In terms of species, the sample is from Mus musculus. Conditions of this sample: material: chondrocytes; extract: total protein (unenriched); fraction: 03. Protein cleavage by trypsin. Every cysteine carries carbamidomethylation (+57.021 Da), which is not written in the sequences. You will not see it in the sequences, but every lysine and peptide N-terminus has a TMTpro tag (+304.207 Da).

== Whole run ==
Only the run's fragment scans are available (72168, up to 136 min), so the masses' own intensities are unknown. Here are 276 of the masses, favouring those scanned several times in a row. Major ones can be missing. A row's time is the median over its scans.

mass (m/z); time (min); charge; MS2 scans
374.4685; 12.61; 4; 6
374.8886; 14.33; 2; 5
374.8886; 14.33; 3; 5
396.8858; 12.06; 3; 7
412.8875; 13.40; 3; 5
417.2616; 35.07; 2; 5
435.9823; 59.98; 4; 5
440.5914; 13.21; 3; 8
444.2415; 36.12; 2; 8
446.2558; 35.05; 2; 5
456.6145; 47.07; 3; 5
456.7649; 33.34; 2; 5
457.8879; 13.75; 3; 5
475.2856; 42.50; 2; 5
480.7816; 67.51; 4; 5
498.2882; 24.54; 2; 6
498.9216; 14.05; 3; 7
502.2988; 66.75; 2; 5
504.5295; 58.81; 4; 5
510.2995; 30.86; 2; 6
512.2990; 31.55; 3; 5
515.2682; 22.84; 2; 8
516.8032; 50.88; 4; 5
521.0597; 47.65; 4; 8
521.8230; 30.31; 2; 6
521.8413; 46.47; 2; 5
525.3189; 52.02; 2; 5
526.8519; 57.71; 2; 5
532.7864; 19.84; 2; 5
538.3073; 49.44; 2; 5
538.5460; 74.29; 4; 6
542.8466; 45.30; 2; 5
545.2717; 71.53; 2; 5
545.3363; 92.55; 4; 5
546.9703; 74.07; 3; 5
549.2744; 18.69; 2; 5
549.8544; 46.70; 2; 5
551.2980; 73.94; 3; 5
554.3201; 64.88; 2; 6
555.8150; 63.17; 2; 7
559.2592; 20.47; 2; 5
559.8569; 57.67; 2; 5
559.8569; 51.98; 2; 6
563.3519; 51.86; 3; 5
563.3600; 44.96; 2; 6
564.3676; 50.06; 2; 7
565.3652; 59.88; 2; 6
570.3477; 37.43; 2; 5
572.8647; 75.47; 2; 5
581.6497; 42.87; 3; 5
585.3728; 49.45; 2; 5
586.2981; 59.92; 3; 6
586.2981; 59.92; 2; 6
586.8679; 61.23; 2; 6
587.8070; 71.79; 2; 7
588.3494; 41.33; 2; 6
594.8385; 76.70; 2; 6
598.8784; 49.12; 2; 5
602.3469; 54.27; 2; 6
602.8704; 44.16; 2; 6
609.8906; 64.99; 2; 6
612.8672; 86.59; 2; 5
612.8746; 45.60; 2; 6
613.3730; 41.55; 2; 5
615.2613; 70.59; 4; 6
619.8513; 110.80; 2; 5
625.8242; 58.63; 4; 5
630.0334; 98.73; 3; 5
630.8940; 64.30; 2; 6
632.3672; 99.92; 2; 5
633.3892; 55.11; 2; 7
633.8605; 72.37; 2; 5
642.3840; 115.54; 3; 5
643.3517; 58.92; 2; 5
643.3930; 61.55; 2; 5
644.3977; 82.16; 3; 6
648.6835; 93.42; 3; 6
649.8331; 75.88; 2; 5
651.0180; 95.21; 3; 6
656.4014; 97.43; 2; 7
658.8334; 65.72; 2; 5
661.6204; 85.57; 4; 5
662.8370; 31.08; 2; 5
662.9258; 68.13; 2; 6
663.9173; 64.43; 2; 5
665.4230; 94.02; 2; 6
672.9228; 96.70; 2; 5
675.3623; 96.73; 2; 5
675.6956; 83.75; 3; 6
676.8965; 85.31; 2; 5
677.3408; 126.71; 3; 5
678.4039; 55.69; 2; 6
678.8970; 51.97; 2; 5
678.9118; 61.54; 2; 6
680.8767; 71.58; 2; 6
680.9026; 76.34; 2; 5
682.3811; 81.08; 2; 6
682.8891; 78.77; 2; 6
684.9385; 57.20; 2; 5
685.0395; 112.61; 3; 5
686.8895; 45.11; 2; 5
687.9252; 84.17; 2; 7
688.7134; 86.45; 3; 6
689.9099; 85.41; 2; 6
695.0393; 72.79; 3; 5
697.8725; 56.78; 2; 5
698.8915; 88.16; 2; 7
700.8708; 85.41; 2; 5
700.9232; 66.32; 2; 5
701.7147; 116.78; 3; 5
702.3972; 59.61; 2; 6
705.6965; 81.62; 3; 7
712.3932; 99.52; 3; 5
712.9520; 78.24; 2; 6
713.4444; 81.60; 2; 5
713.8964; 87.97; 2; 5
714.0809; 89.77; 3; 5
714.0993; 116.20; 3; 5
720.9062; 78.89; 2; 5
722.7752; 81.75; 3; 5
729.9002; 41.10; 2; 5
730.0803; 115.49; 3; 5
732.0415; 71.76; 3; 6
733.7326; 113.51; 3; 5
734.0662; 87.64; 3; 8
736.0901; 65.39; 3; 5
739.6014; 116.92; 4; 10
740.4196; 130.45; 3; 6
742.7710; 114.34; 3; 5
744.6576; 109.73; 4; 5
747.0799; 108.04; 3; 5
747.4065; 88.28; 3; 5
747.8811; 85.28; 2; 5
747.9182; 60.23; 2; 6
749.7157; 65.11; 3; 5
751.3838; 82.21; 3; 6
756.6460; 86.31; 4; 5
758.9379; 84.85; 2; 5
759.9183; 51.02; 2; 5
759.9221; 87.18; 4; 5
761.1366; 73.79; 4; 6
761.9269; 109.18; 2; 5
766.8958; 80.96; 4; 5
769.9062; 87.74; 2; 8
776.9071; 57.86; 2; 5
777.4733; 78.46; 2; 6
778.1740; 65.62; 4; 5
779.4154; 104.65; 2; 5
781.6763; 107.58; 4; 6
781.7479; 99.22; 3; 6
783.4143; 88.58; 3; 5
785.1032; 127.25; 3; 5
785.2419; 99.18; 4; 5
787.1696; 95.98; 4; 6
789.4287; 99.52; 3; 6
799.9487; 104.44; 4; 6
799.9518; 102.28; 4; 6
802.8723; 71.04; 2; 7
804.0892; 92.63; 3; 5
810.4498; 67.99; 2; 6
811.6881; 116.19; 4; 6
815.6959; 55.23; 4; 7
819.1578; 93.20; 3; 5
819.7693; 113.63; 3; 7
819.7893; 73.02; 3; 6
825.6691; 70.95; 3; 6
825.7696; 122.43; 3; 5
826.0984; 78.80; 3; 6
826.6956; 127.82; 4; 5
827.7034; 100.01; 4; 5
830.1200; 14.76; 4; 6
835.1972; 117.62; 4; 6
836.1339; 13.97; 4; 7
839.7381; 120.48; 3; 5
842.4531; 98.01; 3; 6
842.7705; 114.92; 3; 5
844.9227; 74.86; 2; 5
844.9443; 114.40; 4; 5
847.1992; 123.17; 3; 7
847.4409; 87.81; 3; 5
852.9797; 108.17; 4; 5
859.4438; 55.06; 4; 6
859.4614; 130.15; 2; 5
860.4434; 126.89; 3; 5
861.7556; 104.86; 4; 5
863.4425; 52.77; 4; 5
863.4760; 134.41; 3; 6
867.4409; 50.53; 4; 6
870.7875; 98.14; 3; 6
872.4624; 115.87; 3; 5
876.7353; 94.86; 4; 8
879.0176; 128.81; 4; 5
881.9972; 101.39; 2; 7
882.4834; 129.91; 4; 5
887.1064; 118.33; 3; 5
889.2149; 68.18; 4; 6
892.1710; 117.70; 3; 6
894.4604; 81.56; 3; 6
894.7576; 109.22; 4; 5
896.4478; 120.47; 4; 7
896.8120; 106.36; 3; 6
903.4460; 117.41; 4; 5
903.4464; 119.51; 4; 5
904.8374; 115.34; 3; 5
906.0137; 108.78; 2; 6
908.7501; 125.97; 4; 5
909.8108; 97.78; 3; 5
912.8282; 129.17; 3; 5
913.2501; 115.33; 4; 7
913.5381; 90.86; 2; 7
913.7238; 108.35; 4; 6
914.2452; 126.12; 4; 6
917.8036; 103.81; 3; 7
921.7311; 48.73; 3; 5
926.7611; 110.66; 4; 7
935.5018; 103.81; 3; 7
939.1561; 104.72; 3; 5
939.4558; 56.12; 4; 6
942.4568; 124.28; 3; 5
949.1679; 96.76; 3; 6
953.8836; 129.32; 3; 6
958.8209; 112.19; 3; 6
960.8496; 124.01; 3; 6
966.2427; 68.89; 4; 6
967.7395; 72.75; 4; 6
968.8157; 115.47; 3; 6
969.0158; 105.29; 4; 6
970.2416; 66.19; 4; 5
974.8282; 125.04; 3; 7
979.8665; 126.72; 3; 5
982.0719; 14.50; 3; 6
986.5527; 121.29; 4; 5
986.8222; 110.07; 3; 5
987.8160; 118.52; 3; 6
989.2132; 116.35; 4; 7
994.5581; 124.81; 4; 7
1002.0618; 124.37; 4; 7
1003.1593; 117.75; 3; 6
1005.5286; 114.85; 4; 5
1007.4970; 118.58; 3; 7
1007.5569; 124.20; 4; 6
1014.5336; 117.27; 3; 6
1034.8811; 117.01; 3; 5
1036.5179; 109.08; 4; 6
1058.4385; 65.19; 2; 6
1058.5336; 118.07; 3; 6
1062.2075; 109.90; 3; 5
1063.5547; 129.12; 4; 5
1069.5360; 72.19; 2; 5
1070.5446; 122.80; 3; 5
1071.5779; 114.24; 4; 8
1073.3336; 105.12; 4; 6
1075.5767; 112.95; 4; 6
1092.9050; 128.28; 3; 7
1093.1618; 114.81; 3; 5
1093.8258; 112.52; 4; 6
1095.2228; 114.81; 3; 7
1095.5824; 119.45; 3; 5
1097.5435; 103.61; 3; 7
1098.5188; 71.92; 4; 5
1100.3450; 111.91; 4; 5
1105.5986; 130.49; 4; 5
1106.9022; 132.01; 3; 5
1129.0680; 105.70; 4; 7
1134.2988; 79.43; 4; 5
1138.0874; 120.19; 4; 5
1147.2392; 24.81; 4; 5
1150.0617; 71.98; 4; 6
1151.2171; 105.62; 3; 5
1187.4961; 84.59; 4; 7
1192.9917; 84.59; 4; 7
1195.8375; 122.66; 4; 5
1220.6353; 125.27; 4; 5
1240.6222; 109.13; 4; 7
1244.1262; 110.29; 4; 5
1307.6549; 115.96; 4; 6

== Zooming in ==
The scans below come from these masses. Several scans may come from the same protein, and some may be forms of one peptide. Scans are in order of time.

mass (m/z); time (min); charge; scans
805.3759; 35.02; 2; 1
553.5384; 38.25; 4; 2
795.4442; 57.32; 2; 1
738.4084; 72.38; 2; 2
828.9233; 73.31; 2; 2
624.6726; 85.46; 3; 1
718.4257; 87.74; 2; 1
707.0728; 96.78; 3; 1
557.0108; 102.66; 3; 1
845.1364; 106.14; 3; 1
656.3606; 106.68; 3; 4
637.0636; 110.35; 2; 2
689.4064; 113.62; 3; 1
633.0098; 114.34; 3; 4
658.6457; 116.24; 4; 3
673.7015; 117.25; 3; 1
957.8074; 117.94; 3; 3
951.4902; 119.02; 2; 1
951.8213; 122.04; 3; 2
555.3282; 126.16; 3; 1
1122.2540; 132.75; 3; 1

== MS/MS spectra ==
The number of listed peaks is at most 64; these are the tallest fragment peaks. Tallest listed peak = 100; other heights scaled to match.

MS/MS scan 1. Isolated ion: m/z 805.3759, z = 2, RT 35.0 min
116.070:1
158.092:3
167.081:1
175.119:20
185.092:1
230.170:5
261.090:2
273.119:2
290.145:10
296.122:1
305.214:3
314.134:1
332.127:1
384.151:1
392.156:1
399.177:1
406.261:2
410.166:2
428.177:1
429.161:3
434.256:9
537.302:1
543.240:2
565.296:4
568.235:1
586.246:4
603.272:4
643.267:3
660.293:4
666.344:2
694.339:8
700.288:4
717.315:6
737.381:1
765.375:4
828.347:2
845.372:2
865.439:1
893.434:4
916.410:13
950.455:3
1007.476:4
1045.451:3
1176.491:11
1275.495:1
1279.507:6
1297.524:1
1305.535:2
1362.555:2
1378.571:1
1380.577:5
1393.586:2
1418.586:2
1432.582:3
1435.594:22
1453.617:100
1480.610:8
Interpreted peaks: 175.119 -> y1; 290.145 -> y2; 603.272 -> y5; 660.293 -> y6; 717.315 -> y7; 845.372 -> y8; 916.410 -> y9; 1045.451 -> y10; 1176.491 -> y11; 434.256 -> b1; 565.296 -> b2; 694.339 -> b3; 765.375 -> b4; 893.434 -> b5; 950.455 -> b6; 1007.476 -> b7; 158.092 -> y1-NH3; 273.119 -> y2-NH3; 586.246 -> y5-NH3; 643.267 -> y6-NH3; 700.288 -> y7-NH3; 828.347 -> y8-NH3; 406.261 -> a1; 537.302 -> a2; 666.344 -> a3; 737.381 -> a4; 865.439 -> a5; 167.081 -> int PS-H2O; 185.092 -> int PS; 261.090 -> int ME; 296.122 -> int PSE-H2O; 314.134 -> int PSE; 332.127 -> int MEA; 429.161 -> int PSED; 305.214 -> tag ion
Possible identities:
#1 EMEAQGGPSEDR - high

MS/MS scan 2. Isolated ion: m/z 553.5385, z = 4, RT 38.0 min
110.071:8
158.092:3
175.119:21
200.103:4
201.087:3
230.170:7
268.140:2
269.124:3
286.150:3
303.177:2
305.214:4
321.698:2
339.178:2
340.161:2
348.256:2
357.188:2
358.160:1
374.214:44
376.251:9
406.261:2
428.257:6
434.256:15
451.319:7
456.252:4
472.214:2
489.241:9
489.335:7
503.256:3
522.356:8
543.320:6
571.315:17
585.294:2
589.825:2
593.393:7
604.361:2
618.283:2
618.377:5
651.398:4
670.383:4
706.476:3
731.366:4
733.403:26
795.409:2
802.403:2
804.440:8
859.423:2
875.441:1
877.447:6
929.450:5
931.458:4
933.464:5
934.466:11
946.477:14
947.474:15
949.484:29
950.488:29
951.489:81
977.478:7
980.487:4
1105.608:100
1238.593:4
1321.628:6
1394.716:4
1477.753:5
Interpreted peaks: 175.119 -> y1; 589.825 -> y7^2+; 1394.716 -> y9; 434.256 -> b1; 571.315 -> b2; 670.383 -> b3; 158.092 -> y1-NH3; 1477.753 -> y10-CH4SO; 406.261 -> a1; 543.320 -> a2; 110.071 -> imm(H); 305.214 -> tag ion
Possible identities:
#1 EHVM(ox)SEIDNNKDR - fairly high

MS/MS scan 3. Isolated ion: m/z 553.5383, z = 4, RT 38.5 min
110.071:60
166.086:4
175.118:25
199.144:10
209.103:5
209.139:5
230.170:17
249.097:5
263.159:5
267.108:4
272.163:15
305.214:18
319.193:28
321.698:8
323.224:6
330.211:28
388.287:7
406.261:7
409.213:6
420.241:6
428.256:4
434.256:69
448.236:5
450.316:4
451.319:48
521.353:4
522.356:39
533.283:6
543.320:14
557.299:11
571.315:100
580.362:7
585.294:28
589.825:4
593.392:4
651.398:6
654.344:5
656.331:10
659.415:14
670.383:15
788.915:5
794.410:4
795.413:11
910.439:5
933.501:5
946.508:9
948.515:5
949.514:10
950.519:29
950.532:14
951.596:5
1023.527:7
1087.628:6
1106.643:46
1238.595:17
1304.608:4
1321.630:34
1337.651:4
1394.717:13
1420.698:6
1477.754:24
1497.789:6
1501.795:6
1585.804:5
The same precursor as scan 2. Recurring here: that scan's b1, b2, b3, y1, y7^2+ and y9.
Interpreted peaks: 175.118 -> y1; 950.532 -> y5; 533.283 -> y6^2+; 589.825 -> y7^2+; 654.344 -> y8^2+; 1394.717 -> y9; 434.256 -> b1; 571.315 -> b2; 670.383 -> b3; 409.213 -> b4^2+; 933.501 -> y5-NH3; 1477.754 -> y10-CH4SO; 406.261 -> a1; 543.320 -> a2; 110.071 -> imm(H); 305.214 -> tag ion
Possible identities:
#1 EHVM(ox)SEIDNNKDR - high

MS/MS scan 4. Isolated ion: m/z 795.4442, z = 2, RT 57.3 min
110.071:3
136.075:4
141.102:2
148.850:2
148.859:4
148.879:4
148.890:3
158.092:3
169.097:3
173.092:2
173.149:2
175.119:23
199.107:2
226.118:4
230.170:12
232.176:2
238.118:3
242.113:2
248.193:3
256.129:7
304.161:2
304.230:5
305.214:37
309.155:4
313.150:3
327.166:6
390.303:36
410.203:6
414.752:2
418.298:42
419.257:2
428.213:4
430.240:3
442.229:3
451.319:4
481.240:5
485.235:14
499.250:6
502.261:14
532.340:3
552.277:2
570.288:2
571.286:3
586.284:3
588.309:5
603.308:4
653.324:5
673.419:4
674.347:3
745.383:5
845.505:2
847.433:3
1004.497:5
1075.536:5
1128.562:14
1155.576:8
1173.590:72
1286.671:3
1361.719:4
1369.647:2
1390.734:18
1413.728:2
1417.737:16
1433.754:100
Interpreted peaks: 175.119 -> y1; 304.161 -> y2; 502.261 -> y4; 603.308 -> y5; 674.347 -> y6; 745.383 -> y7; 1004.497 -> y10; 1075.536 -> y11; 418.298 -> b1; 673.419 -> b4; 845.505 -> b6; 158.092 -> y1-NH3; 485.235 -> y4-NH3; 586.284 -> y5-NH3; 390.303 -> a1; 238.118 -> int PAS-H2O; 256.129 -> int PAS; 327.166 -> int PASA; 428.213 -> int PASAT; 499.250 -> int PASATA; 305.214 -> tag ion
Possible identities:
#1 LPASATAATPTER - high

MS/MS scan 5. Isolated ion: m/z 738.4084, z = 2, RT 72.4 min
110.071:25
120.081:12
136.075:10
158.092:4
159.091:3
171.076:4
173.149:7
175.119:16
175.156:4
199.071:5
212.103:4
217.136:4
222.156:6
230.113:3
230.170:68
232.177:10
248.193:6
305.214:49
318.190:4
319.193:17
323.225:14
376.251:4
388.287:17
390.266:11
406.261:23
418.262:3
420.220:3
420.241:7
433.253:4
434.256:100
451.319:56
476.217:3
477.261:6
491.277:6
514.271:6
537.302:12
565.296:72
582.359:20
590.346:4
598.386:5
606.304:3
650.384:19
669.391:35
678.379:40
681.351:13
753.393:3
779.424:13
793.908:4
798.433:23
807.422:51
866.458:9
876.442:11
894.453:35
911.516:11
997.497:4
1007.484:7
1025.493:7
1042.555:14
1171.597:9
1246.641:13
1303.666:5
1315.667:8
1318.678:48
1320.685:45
Interpreted peaks: 451.319 -> y1; 582.359 -> y2; 669.391 -> y3; 798.433 -> y4; 911.516 -> y5; 1042.555 -> y6; 434.256 -> b1; 565.296 -> b2; 678.379 -> b3; 807.422 -> b4; 894.453 -> b5; 1025.493 -> b6; 876.442 -> b5-H2O; 1007.484 -> b6-H2O; 406.261 -> a1; 537.302 -> a2; 650.384 -> a3; 779.424 -> a4; 866.458 -> a5; 997.497 -> a6; 305.214 -> tag ion
Possible identities:
#1 EMIESMK - high

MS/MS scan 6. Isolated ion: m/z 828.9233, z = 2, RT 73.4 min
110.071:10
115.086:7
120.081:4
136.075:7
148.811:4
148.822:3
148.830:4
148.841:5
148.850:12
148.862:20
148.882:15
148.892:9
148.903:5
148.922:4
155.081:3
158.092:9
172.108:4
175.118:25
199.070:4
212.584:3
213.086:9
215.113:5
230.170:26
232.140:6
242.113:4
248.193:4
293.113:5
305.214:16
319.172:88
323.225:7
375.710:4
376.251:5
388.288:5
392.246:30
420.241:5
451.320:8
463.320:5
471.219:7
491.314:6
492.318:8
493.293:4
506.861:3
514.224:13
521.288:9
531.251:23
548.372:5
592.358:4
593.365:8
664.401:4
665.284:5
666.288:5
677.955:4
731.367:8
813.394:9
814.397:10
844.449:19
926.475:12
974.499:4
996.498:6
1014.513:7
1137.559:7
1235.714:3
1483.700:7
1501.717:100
Interpreted peaks: 175.118 -> y1; 232.140 -> y2; 319.172 -> y3; 531.251 -> y5; 731.367 -> y7; 844.449 -> y8; 392.246 -> b1; 521.288 -> b2; 813.394 -> b4; 926.475 -> b5; 158.092 -> y1-NH3; 215.113 -> y2-NH3; 514.224 -> y5-NH3; 493.293 -> a2; 136.075 -> imm(Y); 305.214 -> tag ion
Possible identities:
#1 SEYELSIPDSGR - high

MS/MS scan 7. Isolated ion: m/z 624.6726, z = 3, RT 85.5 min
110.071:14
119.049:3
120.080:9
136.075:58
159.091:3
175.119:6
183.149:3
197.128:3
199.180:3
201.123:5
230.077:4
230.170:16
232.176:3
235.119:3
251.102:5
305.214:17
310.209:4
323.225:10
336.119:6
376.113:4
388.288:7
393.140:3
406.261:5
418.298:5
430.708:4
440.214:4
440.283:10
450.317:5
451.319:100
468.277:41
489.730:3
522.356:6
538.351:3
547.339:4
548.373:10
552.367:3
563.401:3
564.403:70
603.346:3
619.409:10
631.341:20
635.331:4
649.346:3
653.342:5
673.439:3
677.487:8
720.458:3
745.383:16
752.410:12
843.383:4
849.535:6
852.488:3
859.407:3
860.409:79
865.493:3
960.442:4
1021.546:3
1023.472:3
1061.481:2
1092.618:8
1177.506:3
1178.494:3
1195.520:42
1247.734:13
Interpreted peaks: 451.319 -> y1; 564.403 -> y2; 677.487 -> y3; 849.535 -> y5; 468.277 -> b1; 631.341 -> b2; 745.383 -> b3; 860.409 -> b4; 1023.472 -> b5; 1195.520 -> b7; 843.383 -> b4-NH3; 1177.506 -> b7-H2O; 1178.494 -> b7-NH3; 440.283 -> a1; 603.346 -> a2; 230.077 -> int ND; 336.119 -> int DYG; 393.140 -> int YND; 136.075 -> imm(Y); 305.214 -> tag ion
Possible identities:
#1 YYNDYGDIIK - high
Probably mixed in: SSSSVLSSLTPAK, 3+, precursor 624.70. Ions: 522.356 -> y2; 619.409 -> y3; 653.342 -> b4; 720.458 -> y4; 752.410 -> b5; 865.493 -> b6

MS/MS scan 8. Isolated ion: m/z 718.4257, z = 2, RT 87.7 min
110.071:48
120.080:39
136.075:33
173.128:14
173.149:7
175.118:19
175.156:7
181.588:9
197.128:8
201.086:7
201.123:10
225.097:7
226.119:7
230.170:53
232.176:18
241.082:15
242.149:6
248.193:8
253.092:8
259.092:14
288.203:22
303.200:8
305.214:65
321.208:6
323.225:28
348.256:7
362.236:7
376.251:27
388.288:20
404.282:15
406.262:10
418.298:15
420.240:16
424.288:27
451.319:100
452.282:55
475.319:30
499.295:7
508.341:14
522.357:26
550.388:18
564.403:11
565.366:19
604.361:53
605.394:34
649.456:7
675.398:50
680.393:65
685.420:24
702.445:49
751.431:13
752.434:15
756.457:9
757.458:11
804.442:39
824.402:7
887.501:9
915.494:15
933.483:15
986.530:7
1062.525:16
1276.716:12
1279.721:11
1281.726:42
Interpreted peaks: 451.319 -> y1; 522.357 -> y2; 685.420 -> y3; 756.457 -> y4; 452.282 -> b1; 565.366 -> b2; 680.393 -> b3; 751.431 -> b4; 424.288 -> a1; 120.080 -> imm(F); 136.075 -> imm(Y); 305.214 -> tag ion
Possible identities:
#1 FLDAYAK - high

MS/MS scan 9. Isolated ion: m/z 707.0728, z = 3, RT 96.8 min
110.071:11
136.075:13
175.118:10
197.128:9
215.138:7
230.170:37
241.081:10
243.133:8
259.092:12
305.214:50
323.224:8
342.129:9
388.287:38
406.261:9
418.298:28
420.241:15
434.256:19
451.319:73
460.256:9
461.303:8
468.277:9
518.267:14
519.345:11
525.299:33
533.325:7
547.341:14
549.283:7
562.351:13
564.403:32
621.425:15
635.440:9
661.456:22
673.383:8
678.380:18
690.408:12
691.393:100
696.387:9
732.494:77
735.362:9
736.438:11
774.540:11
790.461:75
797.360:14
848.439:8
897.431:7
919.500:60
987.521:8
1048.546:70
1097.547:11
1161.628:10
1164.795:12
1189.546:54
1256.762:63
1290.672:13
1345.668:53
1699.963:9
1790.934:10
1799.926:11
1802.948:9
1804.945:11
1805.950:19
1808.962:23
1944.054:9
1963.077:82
Interpreted peaks: 451.319 -> y1; 564.403 -> y2; 661.456 -> y3; 774.540 -> y4; 1699.963 -> y11; 420.241 -> b1; 549.283 -> b2; 735.362 -> b3; 848.439 -> b4; 1345.668 -> b8; 987.521 -> b5-NH3; 305.214 -> tag ion
Possible identities:
#1 DEWLRPEDLPIK - high

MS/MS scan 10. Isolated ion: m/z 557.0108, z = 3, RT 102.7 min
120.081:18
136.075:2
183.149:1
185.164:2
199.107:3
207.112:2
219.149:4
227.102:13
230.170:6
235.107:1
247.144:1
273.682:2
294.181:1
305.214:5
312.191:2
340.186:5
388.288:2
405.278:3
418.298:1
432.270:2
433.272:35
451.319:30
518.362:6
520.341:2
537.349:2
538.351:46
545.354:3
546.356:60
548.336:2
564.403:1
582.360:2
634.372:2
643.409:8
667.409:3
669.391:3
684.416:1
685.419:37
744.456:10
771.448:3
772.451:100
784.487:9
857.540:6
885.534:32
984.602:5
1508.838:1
Interpreted peaks: 451.319 -> y1; 538.351 -> y2; 685.419 -> y3; 784.487 -> y4; 433.272 -> b1; 546.356 -> b2; 643.409 -> b3; 772.451 -> b4; 885.534 -> b5; 984.602 -> b6; 520.341 -> y2-H2O; 667.409 -> y3-H2O; 405.278 -> a1; 518.362 -> a2; 744.456 -> a4; 857.540 -> a5; 199.107 -> int PE-CO; 207.112 -> int FS-CO; 219.149 -> int VF-CO; 227.102 -> int PE; 235.107 -> int FS; 247.144 -> int VF; 340.186 -> int LPE; 120.081 -> imm(F); 305.214 -> tag ion
Possible identities:
#1 QLPEIVFSK - high

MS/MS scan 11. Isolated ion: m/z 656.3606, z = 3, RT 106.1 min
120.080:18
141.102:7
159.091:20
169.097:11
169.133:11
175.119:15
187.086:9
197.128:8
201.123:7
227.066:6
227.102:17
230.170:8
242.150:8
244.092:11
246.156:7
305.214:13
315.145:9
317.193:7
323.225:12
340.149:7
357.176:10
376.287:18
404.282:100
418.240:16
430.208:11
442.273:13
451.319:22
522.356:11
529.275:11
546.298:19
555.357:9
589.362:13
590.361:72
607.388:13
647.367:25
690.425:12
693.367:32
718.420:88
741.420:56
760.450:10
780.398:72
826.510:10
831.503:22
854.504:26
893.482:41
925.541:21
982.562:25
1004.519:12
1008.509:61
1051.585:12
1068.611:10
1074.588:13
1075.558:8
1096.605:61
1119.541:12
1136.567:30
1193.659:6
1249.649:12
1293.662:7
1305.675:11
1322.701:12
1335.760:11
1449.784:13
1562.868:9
Interpreted peaks: 175.119 -> y1; 246.156 -> y2; 317.193 -> y3; 418.240 -> y4; 546.298 -> y5; 693.367 -> y6; 780.398 -> y7; 893.482 -> y8; 1008.509 -> y9; 1136.567 -> y10; 1249.649 -> y11; 404.282 -> b1; 590.361 -> b2; 718.420 -> b3; 831.503 -> b4; 1074.588 -> b6; 529.275 -> y5-NH3; 1119.541 -> y10-NH3; 376.287 -> a1; 690.425 -> a3; 201.123 -> int LS; 242.150 -> int QL; 244.092 -> int QD; 315.145 -> int WQ; 357.176 -> int LQD; 120.080 -> imm(F); 159.091 -> imm(W); 305.214 -> tag ion
Possible identities:
#1 VWQLQDLSFQTAAR - high

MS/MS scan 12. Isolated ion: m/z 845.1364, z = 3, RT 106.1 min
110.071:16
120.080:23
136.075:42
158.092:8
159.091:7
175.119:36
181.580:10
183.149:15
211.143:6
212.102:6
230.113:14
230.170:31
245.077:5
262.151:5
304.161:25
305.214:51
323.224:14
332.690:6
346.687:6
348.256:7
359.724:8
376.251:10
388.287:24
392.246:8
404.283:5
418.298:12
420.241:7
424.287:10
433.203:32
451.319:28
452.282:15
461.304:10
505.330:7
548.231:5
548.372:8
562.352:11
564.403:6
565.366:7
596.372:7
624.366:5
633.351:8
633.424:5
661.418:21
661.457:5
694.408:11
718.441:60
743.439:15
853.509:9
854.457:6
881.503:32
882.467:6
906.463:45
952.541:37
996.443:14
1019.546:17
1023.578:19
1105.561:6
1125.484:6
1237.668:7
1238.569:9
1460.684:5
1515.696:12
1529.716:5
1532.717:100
Interpreted peaks: 230.113 -> y2; 392.246 -> b1; 505.330 -> b2; 562.352 -> b3; 661.418 -> b4; 718.441 -> b5; 881.503 -> b6; 952.541 -> b7; 1023.578 -> b8; 1237.668 -> b10; 212.102 -> y2-H2O; 633.424 -> a4; 853.509 -> a6; 743.439 -> int FYK; 120.080 -> imm(F); 136.075 -> imm(Y); 305.214 -> tag ion
Possible identities:
#1 SLGVGYAAVDNPIFYKPN - high

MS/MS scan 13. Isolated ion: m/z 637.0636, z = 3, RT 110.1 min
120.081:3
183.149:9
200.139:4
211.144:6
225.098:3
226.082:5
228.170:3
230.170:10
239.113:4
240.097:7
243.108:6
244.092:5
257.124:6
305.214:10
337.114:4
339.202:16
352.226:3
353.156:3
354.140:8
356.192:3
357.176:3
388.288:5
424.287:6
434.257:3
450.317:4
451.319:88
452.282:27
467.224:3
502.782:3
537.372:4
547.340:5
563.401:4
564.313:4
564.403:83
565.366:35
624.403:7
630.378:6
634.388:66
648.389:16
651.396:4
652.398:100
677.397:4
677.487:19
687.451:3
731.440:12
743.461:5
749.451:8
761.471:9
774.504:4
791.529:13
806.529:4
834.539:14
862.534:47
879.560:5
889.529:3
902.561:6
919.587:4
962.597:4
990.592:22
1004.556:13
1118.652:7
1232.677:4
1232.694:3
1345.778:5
Interpreted peaks: 451.319 -> y1; 564.403 -> y2; 677.487 -> y3; 791.529 -> y4; 919.587 -> y5; 452.282 -> b1; 565.366 -> b2; 652.398 -> b3; 749.451 -> b4; 862.534 -> b5; 990.592 -> b6; 1118.652 -> b7; 1232.694 -> b8; 1345.778 -> b9; 774.504 -> y4-NH3; 902.561 -> y5-NH3; 634.388 -> b3-H2O; 731.440 -> b4-H2O; 424.287 -> a1; 537.372 -> a2; 624.403 -> a3; 834.539 -> a5; 962.597 -> a6; 183.149 -> int PL-CO; 211.144 -> int PL; 243.108 -> int QN; 257.124 -> int QQ; 339.202 -> int PLQ; 356.192 -> int QNL; 120.081 -> imm(F); 305.214 -> tag ion
Possible identities:
#1 FLSPLQQNLLK - high

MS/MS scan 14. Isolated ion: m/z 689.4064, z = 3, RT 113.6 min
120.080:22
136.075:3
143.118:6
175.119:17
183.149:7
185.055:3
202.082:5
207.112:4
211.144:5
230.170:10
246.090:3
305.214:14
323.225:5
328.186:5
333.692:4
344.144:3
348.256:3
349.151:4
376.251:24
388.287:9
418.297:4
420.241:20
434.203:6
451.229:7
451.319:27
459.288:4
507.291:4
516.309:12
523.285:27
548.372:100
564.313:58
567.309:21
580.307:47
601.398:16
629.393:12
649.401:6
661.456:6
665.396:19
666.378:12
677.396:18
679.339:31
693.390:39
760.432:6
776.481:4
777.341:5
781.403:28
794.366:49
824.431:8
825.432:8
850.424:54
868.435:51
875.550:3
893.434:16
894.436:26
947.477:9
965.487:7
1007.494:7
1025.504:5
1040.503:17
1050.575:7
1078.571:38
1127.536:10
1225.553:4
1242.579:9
Interpreted peaks: 451.319 -> y1; 548.372 -> y2; 661.456 -> y3; 776.481 -> y4; 875.550 -> y5; 420.241 -> b1; 567.309 -> b2; 666.378 -> b3; 781.403 -> b4; 868.435 -> b5; 965.487 -> b6; 1078.571 -> b7; 850.424 -> b5-H2O; 947.477 -> b6-H2O; 1050.575 -> a7; 328.186 -> int IVD; 120.080 -> imm(F); 305.214 -> tag ion
Possible identities:
#1 N(deam)FVDSPIIVDIPK - high

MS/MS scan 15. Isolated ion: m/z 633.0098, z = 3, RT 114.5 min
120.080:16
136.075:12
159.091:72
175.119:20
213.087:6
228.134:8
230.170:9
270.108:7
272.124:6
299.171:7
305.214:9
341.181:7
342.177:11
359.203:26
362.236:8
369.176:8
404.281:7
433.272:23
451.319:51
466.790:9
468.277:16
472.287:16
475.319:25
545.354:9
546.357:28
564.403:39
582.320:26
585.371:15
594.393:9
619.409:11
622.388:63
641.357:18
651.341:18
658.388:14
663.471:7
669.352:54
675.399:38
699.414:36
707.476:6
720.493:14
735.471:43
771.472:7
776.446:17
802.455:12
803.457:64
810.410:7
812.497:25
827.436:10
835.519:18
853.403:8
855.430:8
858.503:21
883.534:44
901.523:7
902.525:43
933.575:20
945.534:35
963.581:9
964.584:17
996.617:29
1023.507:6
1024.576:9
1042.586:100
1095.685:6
Interpreted peaks: 175.119 -> y1; 658.388 -> y5; 771.472 -> y6; 858.503 -> y7; 945.534 -> y8; 1042.586 -> y9; 468.277 -> b1; 582.320 -> b2; 669.352 -> b3; 855.430 -> b4; 1024.576 -> y9-H2O; 651.341 -> b3-H2O; 641.357 -> a3; 827.436 -> a4; 272.124 -> int PSS; 136.075 -> imm(Y); 159.091 -> imm(W); 305.214 -> tag ion
Possible identities:
#1 YNSWPSSLQELLR - high

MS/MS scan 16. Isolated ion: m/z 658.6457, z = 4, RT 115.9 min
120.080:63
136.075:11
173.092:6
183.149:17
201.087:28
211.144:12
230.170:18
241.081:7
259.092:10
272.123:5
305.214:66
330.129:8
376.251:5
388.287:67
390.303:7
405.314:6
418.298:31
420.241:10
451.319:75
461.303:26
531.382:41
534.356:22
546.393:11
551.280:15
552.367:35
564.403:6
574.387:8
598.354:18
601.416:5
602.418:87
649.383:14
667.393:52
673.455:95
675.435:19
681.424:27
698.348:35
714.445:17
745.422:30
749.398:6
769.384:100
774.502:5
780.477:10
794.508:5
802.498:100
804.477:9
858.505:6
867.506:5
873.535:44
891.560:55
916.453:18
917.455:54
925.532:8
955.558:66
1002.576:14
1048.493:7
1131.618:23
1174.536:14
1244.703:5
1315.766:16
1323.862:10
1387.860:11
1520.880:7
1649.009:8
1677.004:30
Interpreted peaks: 451.319 -> y1; 598.354 -> y2; 745.422 -> y3; 858.505 -> y4; 955.558 -> y5; 1387.860 -> y6; 418.298 -> b1; 531.382 -> b2; 602.418 -> b3; 673.455 -> b4; 802.498 -> b5; 873.535 -> b6; 1002.576 -> b7; 1131.618 -> b8; 1244.703 -> b9; 1677.004 -> b10; 534.356 -> y2-CH4SO; 681.424 -> y3-CH4SO; 794.508 -> y4-CH4SO; 891.560 -> y5-CH4SO; 1323.862 -> y6-CH4SO; 390.303 -> a1; 774.502 -> a5; 1649.009 -> a10; 173.092 -> int AE-CO; 183.149 -> int PL-CO; 201.087 -> int AE; 211.144 -> int PL; 241.081 -> int EE-H2O; 259.092 -> int EE; 272.123 -> int AAE; 330.129 -> int EAE; 546.393 -> int LK; 675.435 -> int ELK; 804.477 -> int EELK; 120.080 -> imm(F); 305.214 -> tag ion
Possible identities:
#1 LLAAEAEELKPLFM(ox)K - high
Probably mixed in: DMFAFMGSLDTK, 3+, precursor 657.68. Ions: 551.280 -> b2; 552.367 -> y2; 667.393 -> y3; 698.348 -> b3; 769.384 -> b4; 780.477 -> y4; 867.506 -> y5; 916.453 -> b5

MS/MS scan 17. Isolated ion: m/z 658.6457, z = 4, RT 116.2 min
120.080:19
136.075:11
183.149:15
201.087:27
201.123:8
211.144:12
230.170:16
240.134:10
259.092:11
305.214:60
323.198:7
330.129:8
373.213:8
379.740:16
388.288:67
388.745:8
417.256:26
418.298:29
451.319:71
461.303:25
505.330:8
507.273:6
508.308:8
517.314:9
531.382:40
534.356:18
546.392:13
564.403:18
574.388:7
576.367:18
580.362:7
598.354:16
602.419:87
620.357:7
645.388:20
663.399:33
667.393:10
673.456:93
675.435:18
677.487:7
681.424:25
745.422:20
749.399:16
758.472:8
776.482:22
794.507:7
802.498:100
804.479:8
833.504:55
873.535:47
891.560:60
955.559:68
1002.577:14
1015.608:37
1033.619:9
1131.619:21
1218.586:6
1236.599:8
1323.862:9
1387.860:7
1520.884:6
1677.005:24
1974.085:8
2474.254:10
Same precursor as scan 16 and at about the same time. The peaks in common include scan 16's b7, b8, b10, y1, y2, y3, y5 and y6.
Interpreted peaks: 451.319 -> y1; 598.354 -> y2; 745.422 -> y3; 373.213 -> y3^2+; 955.559 -> y5; 1387.860 -> y6; 418.298 -> b1; 531.382 -> b2; 602.419 -> b3; 673.456 -> b4; 802.498 -> b5; 873.535 -> b6; 1002.577 -> b7; 1131.619 -> b8; 1677.005 -> b10; 534.356 -> y2-CH4SO; 681.424 -> y3-CH4SO; 794.507 -> y4-CH4SO; 891.560 -> y5-CH4SO; 1323.862 -> y6-CH4SO; 183.149 -> int PL-CO; 201.087 -> int AE; 211.144 -> int PL; 259.092 -> int EE; 330.129 -> int EAE; 546.392 -> int LK; 675.435 -> int ELK; 804.479 -> int EELK; 120.080 -> imm(F); 305.214 -> tag ion
Possible identities:
#1 LLAAEAEELKPLFM(ox)K - high

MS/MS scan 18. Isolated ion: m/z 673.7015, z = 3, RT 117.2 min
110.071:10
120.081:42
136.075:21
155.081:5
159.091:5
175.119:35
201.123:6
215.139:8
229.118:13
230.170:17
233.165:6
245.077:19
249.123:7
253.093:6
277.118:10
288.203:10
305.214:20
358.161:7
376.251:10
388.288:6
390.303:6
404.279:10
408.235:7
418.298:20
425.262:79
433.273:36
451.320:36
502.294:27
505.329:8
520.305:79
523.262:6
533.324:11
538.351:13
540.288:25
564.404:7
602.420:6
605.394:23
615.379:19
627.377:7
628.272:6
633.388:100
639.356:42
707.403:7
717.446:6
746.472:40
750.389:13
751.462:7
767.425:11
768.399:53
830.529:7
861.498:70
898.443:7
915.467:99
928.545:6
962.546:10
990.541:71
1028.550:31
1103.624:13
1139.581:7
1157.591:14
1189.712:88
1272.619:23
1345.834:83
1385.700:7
Interpreted peaks: 175.119 -> y1; 288.203 -> y2; 425.262 -> y3; 540.288 -> y4; 639.356 -> y5; 768.399 -> y6; 915.467 -> y7; 1028.550 -> y8; 1157.591 -> y9; 1272.619 -> y10; 1385.700 -> y11; 433.273 -> b1; 520.305 -> b2; 633.388 -> b3; 746.472 -> b4; 861.498 -> b5; 990.541 -> b6; 1103.624 -> b7; 408.235 -> y3-NH3; 523.262 -> y4-NH3; 750.389 -> y6-H2O; 898.443 -> y7-NH3; 1139.581 -> y9-H2O; 502.294 -> b2-H2O; 615.379 -> b3-H2O; 605.394 -> a3; 962.546 -> a6; 201.123 -> int SL; 229.118 -> int LD; 245.077 -> int DE; 249.123 -> int FE-CO; 253.093 -> int DH; 277.118 -> int FE; 358.161 -> int LDE; 110.071 -> imm(H); 120.081 -> imm(F); 305.214 -> tag ion
Possible identities:
#1 QSLLDELFEVDHIR via the M+1 peak - high

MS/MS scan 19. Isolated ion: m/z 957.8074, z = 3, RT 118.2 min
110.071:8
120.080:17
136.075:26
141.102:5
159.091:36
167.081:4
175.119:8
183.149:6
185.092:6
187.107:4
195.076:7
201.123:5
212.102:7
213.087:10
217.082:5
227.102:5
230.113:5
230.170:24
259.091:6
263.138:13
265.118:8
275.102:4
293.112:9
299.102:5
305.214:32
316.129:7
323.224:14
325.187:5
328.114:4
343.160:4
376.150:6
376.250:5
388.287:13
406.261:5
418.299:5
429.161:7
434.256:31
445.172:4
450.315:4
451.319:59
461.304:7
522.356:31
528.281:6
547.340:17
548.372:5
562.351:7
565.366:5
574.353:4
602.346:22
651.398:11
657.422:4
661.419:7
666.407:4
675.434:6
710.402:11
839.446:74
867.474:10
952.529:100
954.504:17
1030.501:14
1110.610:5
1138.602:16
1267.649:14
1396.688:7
Interpreted peaks: 451.319 -> y1; 522.356 -> y2; 651.398 -> y3; 867.474 -> y5; 954.504 -> y6; 434.256 -> b1; 547.340 -> b2; 710.402 -> b3; 839.446 -> b4; 952.529 -> b5; 1138.602 -> b6; 1267.649 -> b7; 1396.688 -> b8; 406.261 -> a1; 1110.610 -> a6; 212.102 -> int TQ-H2O; 217.082 -> int SE; 230.113 -> int TQ; 259.091 -> int EE; 265.118 -> int YE-CO; 275.102 -> int YE-H2O; 293.112 -> int YE; 316.129 -> int WE; 445.172 -> int WEE; 136.075 -> imm(Y); 159.091 -> imm(W); 305.214 -> tag ion
Possible identities:
#1 ELYELWEEYETQSSEEAK - high

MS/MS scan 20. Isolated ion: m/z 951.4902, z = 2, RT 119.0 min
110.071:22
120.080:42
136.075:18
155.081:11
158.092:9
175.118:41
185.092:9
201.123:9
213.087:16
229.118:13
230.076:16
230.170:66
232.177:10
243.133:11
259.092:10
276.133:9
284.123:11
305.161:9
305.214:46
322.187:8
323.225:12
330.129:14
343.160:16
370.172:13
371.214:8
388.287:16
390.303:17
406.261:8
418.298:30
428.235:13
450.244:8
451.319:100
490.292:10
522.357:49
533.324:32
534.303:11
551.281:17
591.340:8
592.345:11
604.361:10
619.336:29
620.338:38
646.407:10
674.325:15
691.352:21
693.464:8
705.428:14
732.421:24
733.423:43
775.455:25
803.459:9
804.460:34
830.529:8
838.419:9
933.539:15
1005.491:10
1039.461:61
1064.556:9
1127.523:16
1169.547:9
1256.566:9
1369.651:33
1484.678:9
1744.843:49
Interpreted peaks: 175.118 -> y1; 322.187 -> y2; 450.244 -> y4; 691.352 -> y7; 838.419 -> y8; 1127.523 -> y10; 1256.566 -> y11; 1369.651 -> y12; 1484.678 -> y13; 418.298 -> b1; 533.324 -> b2; 646.407 -> b3; 775.455 -> b4; 1064.556 -> b6; 158.092 -> y1-NH3; 305.161 -> y2-NH3; 674.325 -> y7-NH3; 1039.461 -> y9-NH3; 390.303 -> a1; 276.133 -> int GAF; 370.172 -> int PGSGA; 120.080 -> imm(F); 305.214 -> tag ion
Possible identities:
#1 LDLEAW(diox)FPGSGAFR - fairly high

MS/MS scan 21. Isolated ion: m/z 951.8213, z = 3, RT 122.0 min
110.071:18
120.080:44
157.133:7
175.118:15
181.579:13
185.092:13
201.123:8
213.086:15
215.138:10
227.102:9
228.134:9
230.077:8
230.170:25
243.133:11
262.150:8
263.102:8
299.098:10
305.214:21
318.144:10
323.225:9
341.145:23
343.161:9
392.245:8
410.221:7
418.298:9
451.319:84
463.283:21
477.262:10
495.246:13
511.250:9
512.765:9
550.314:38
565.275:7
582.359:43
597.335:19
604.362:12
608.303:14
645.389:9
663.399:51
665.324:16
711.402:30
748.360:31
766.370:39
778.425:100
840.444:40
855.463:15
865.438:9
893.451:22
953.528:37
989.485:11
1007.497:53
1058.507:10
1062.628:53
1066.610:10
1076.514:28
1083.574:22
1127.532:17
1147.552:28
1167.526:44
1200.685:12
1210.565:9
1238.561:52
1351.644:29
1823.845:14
Interpreted peaks: 451.319 -> y1; 582.359 -> y2; 711.402 -> y3; 840.444 -> y4; 953.528 -> y5; 477.262 -> y5^2+; 1066.610 -> y6; 392.245 -> b1; 463.283 -> b2; 550.314 -> b3; 663.399 -> b4; 778.425 -> b5; 893.451 -> b6; 1007.497 -> b8; 1167.526 -> b9; 1238.561 -> b10; 1351.644 -> b11; 645.389 -> b4-H2O; 989.485 -> b8-H2O; 1210.565 -> a10; 201.123 -> int SL; 215.138 -> int LT; 230.077 -> int N(deam)GG; 243.133 -> int LE; 120.080 -> imm(F); 305.214 -> tag ion
Possible identities:
#1 SASLDN(deam)GGCALTTFSILEEMK - high

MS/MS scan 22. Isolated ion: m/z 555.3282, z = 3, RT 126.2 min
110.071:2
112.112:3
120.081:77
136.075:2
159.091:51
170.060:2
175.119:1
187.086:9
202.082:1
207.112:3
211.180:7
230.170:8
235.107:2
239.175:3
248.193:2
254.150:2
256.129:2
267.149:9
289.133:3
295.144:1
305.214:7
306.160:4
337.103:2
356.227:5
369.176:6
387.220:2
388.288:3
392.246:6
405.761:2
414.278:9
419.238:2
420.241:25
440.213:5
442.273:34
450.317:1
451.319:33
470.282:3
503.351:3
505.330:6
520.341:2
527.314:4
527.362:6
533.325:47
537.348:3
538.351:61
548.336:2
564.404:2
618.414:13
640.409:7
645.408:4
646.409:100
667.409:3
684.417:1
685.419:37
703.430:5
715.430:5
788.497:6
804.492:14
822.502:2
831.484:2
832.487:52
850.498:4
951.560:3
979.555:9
Interpreted peaks: 451.319 -> y1; 538.351 -> y2; 685.419 -> y3; 420.241 -> b1; 533.325 -> b2; 646.409 -> b3; 832.487 -> b4; 979.555 -> b5; 520.341 -> y2-H2O; 667.409 -> y3-H2O; 392.246 -> a1; 505.330 -> a2; 618.414 -> a3; 804.492 -> a4; 951.560 -> a5; 207.112 -> int FS-CO; 235.107 -> int FS; 267.149 -> int FF-CO; 295.144 -> int FF; 120.081 -> imm(F); 159.091 -> imm(W); 305.214 -> tag ion
Possible identities:
#1 DLLWFFSK - high

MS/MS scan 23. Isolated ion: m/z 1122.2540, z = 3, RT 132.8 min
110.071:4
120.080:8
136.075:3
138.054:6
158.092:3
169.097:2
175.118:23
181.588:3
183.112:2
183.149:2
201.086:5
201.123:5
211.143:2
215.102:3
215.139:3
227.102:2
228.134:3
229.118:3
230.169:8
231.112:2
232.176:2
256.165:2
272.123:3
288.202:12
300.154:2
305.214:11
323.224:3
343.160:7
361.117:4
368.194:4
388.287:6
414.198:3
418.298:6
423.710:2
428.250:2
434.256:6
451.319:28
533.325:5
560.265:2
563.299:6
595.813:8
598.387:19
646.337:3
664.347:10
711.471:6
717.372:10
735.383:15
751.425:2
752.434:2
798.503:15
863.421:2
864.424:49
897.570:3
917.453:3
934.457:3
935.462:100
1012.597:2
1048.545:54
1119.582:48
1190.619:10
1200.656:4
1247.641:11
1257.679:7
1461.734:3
Interpreted peaks: 451.319 -> y1; 598.387 -> y2; 711.471 -> y3; 798.503 -> y4; 897.570 -> y5; 1012.597 -> y6; 1200.656 -> y8; 1257.679 -> y9; 434.256 -> b1; 563.299 -> b2; 664.347 -> b3; 735.383 -> b4; 864.424 -> b5; 935.462 -> b6; 1048.545 -> b7; 1119.582 -> b8; 1190.619 -> b9; 1247.641 -> b10; 1461.734 -> b12; 646.337 -> b3-H2O; 717.372 -> b4-H2O; 917.453 -> b6-H2O; 183.112 -> int SL-H2O; 201.086 -> int AE; 201.123 -> int SL; 215.102 -> int VD; 228.134 -> int AGV; 229.118 -> int DI; 256.165 -> int ALA; 272.123 -> int AEA; 300.154 -> int DIA; 343.160 -> int AGVD; 361.117 -> int GGMD; 120.080 -> imm(F); 305.214 -> tag ion
Possible identities:
#1 EETAEALAAGVDIAEFSVGGMDVSLFK - high

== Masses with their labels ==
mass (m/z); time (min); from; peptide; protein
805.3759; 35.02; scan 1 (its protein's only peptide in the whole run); EMEAQGGPSEDR; Wdr33 (rests on one peptide)
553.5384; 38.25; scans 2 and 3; EHVM(ox)SEIDNNKDR; Nucb2
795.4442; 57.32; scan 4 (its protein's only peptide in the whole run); LPASATAATPTER; Znf771 (rests on one peptide)
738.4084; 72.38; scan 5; EMIESMK; Nnt
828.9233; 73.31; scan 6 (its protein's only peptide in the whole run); SEYELSIPDSGR; Pkn2 (rests on one peptide)
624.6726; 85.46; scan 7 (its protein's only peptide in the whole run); YYNDYGDIIK; Stag1 (or a close relative) (rests on one peptide)
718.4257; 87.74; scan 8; FLDAYAK; Gba1
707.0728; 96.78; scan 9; DEWLRPEDLPIK; Sars1
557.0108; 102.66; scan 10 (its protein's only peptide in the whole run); QLPEIVFSK; Gpr107 (rests on one peptide)
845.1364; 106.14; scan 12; SLGVGYAAVDNPIFYKPN; Nnt
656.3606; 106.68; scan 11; VWQLQDLSFQTAAR; Uggt1
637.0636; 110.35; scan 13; FLSPLQQNLLK; Uggt1
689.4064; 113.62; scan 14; N(deam)FVDSPIIVDIPK; Gba1
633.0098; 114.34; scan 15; YNSWPSSLQELLR; Uggt1
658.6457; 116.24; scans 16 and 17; LLAAEAEELKPLFM(ox)K; Soat1
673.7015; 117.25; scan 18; QSLLDELFEVDHIR via the M+1 peak; Soat1
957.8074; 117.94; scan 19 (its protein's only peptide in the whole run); ELYELWEEYETQSSEEAK; Hddc2 (rests on one peptide)
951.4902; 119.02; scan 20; LDLEAW(diox)FPGSGAFR; Sars1
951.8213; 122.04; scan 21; SASLDN(deam)GGCALTTFSILEEMK; Soat1
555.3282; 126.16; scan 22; DLLWFFSK; Soat1
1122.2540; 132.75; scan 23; EETAEALAAGVDIAEFSVGGMDVSLFK; Uggt1

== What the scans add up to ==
- Scans 5 and 12: 2 peptides of NAD(P) transhydrogenase, mitochondrial (Nnt, Q61941). These scans cover residues 332-338 and 1044-1061 of its 1086 residues.
- Scans 8 and 14: 2 peptides of Lysosomal acid glucosylceramidase (Gba1, P17439). These scans cover residues 235-241 and 414-426 of its 515 residues.
- Scans 9 and 20: 2 peptides of Serine--tRNA ligase, cytoplasmic (Sars1, P26638). These scans cover residues 282-293 and 377-390 of its 512 residues.
- Scans 11, 13, 15 and 23: 4 peptides of UDP-glucose:glycoprotein glucosyltransferase 1 (Uggt1, Q6P5E4). These scans cover residues 109-119, 320-333, 470-482 and 836-862 of its 1551 residues.
- Scans 16, 17, 18, 21 and 22: 4 peptides of Sterol O-acyltransferase 1 (Soat1, Q61263). These scans cover residues 43-57, 74-94, 116-129 and 425-432 of its 540 residues.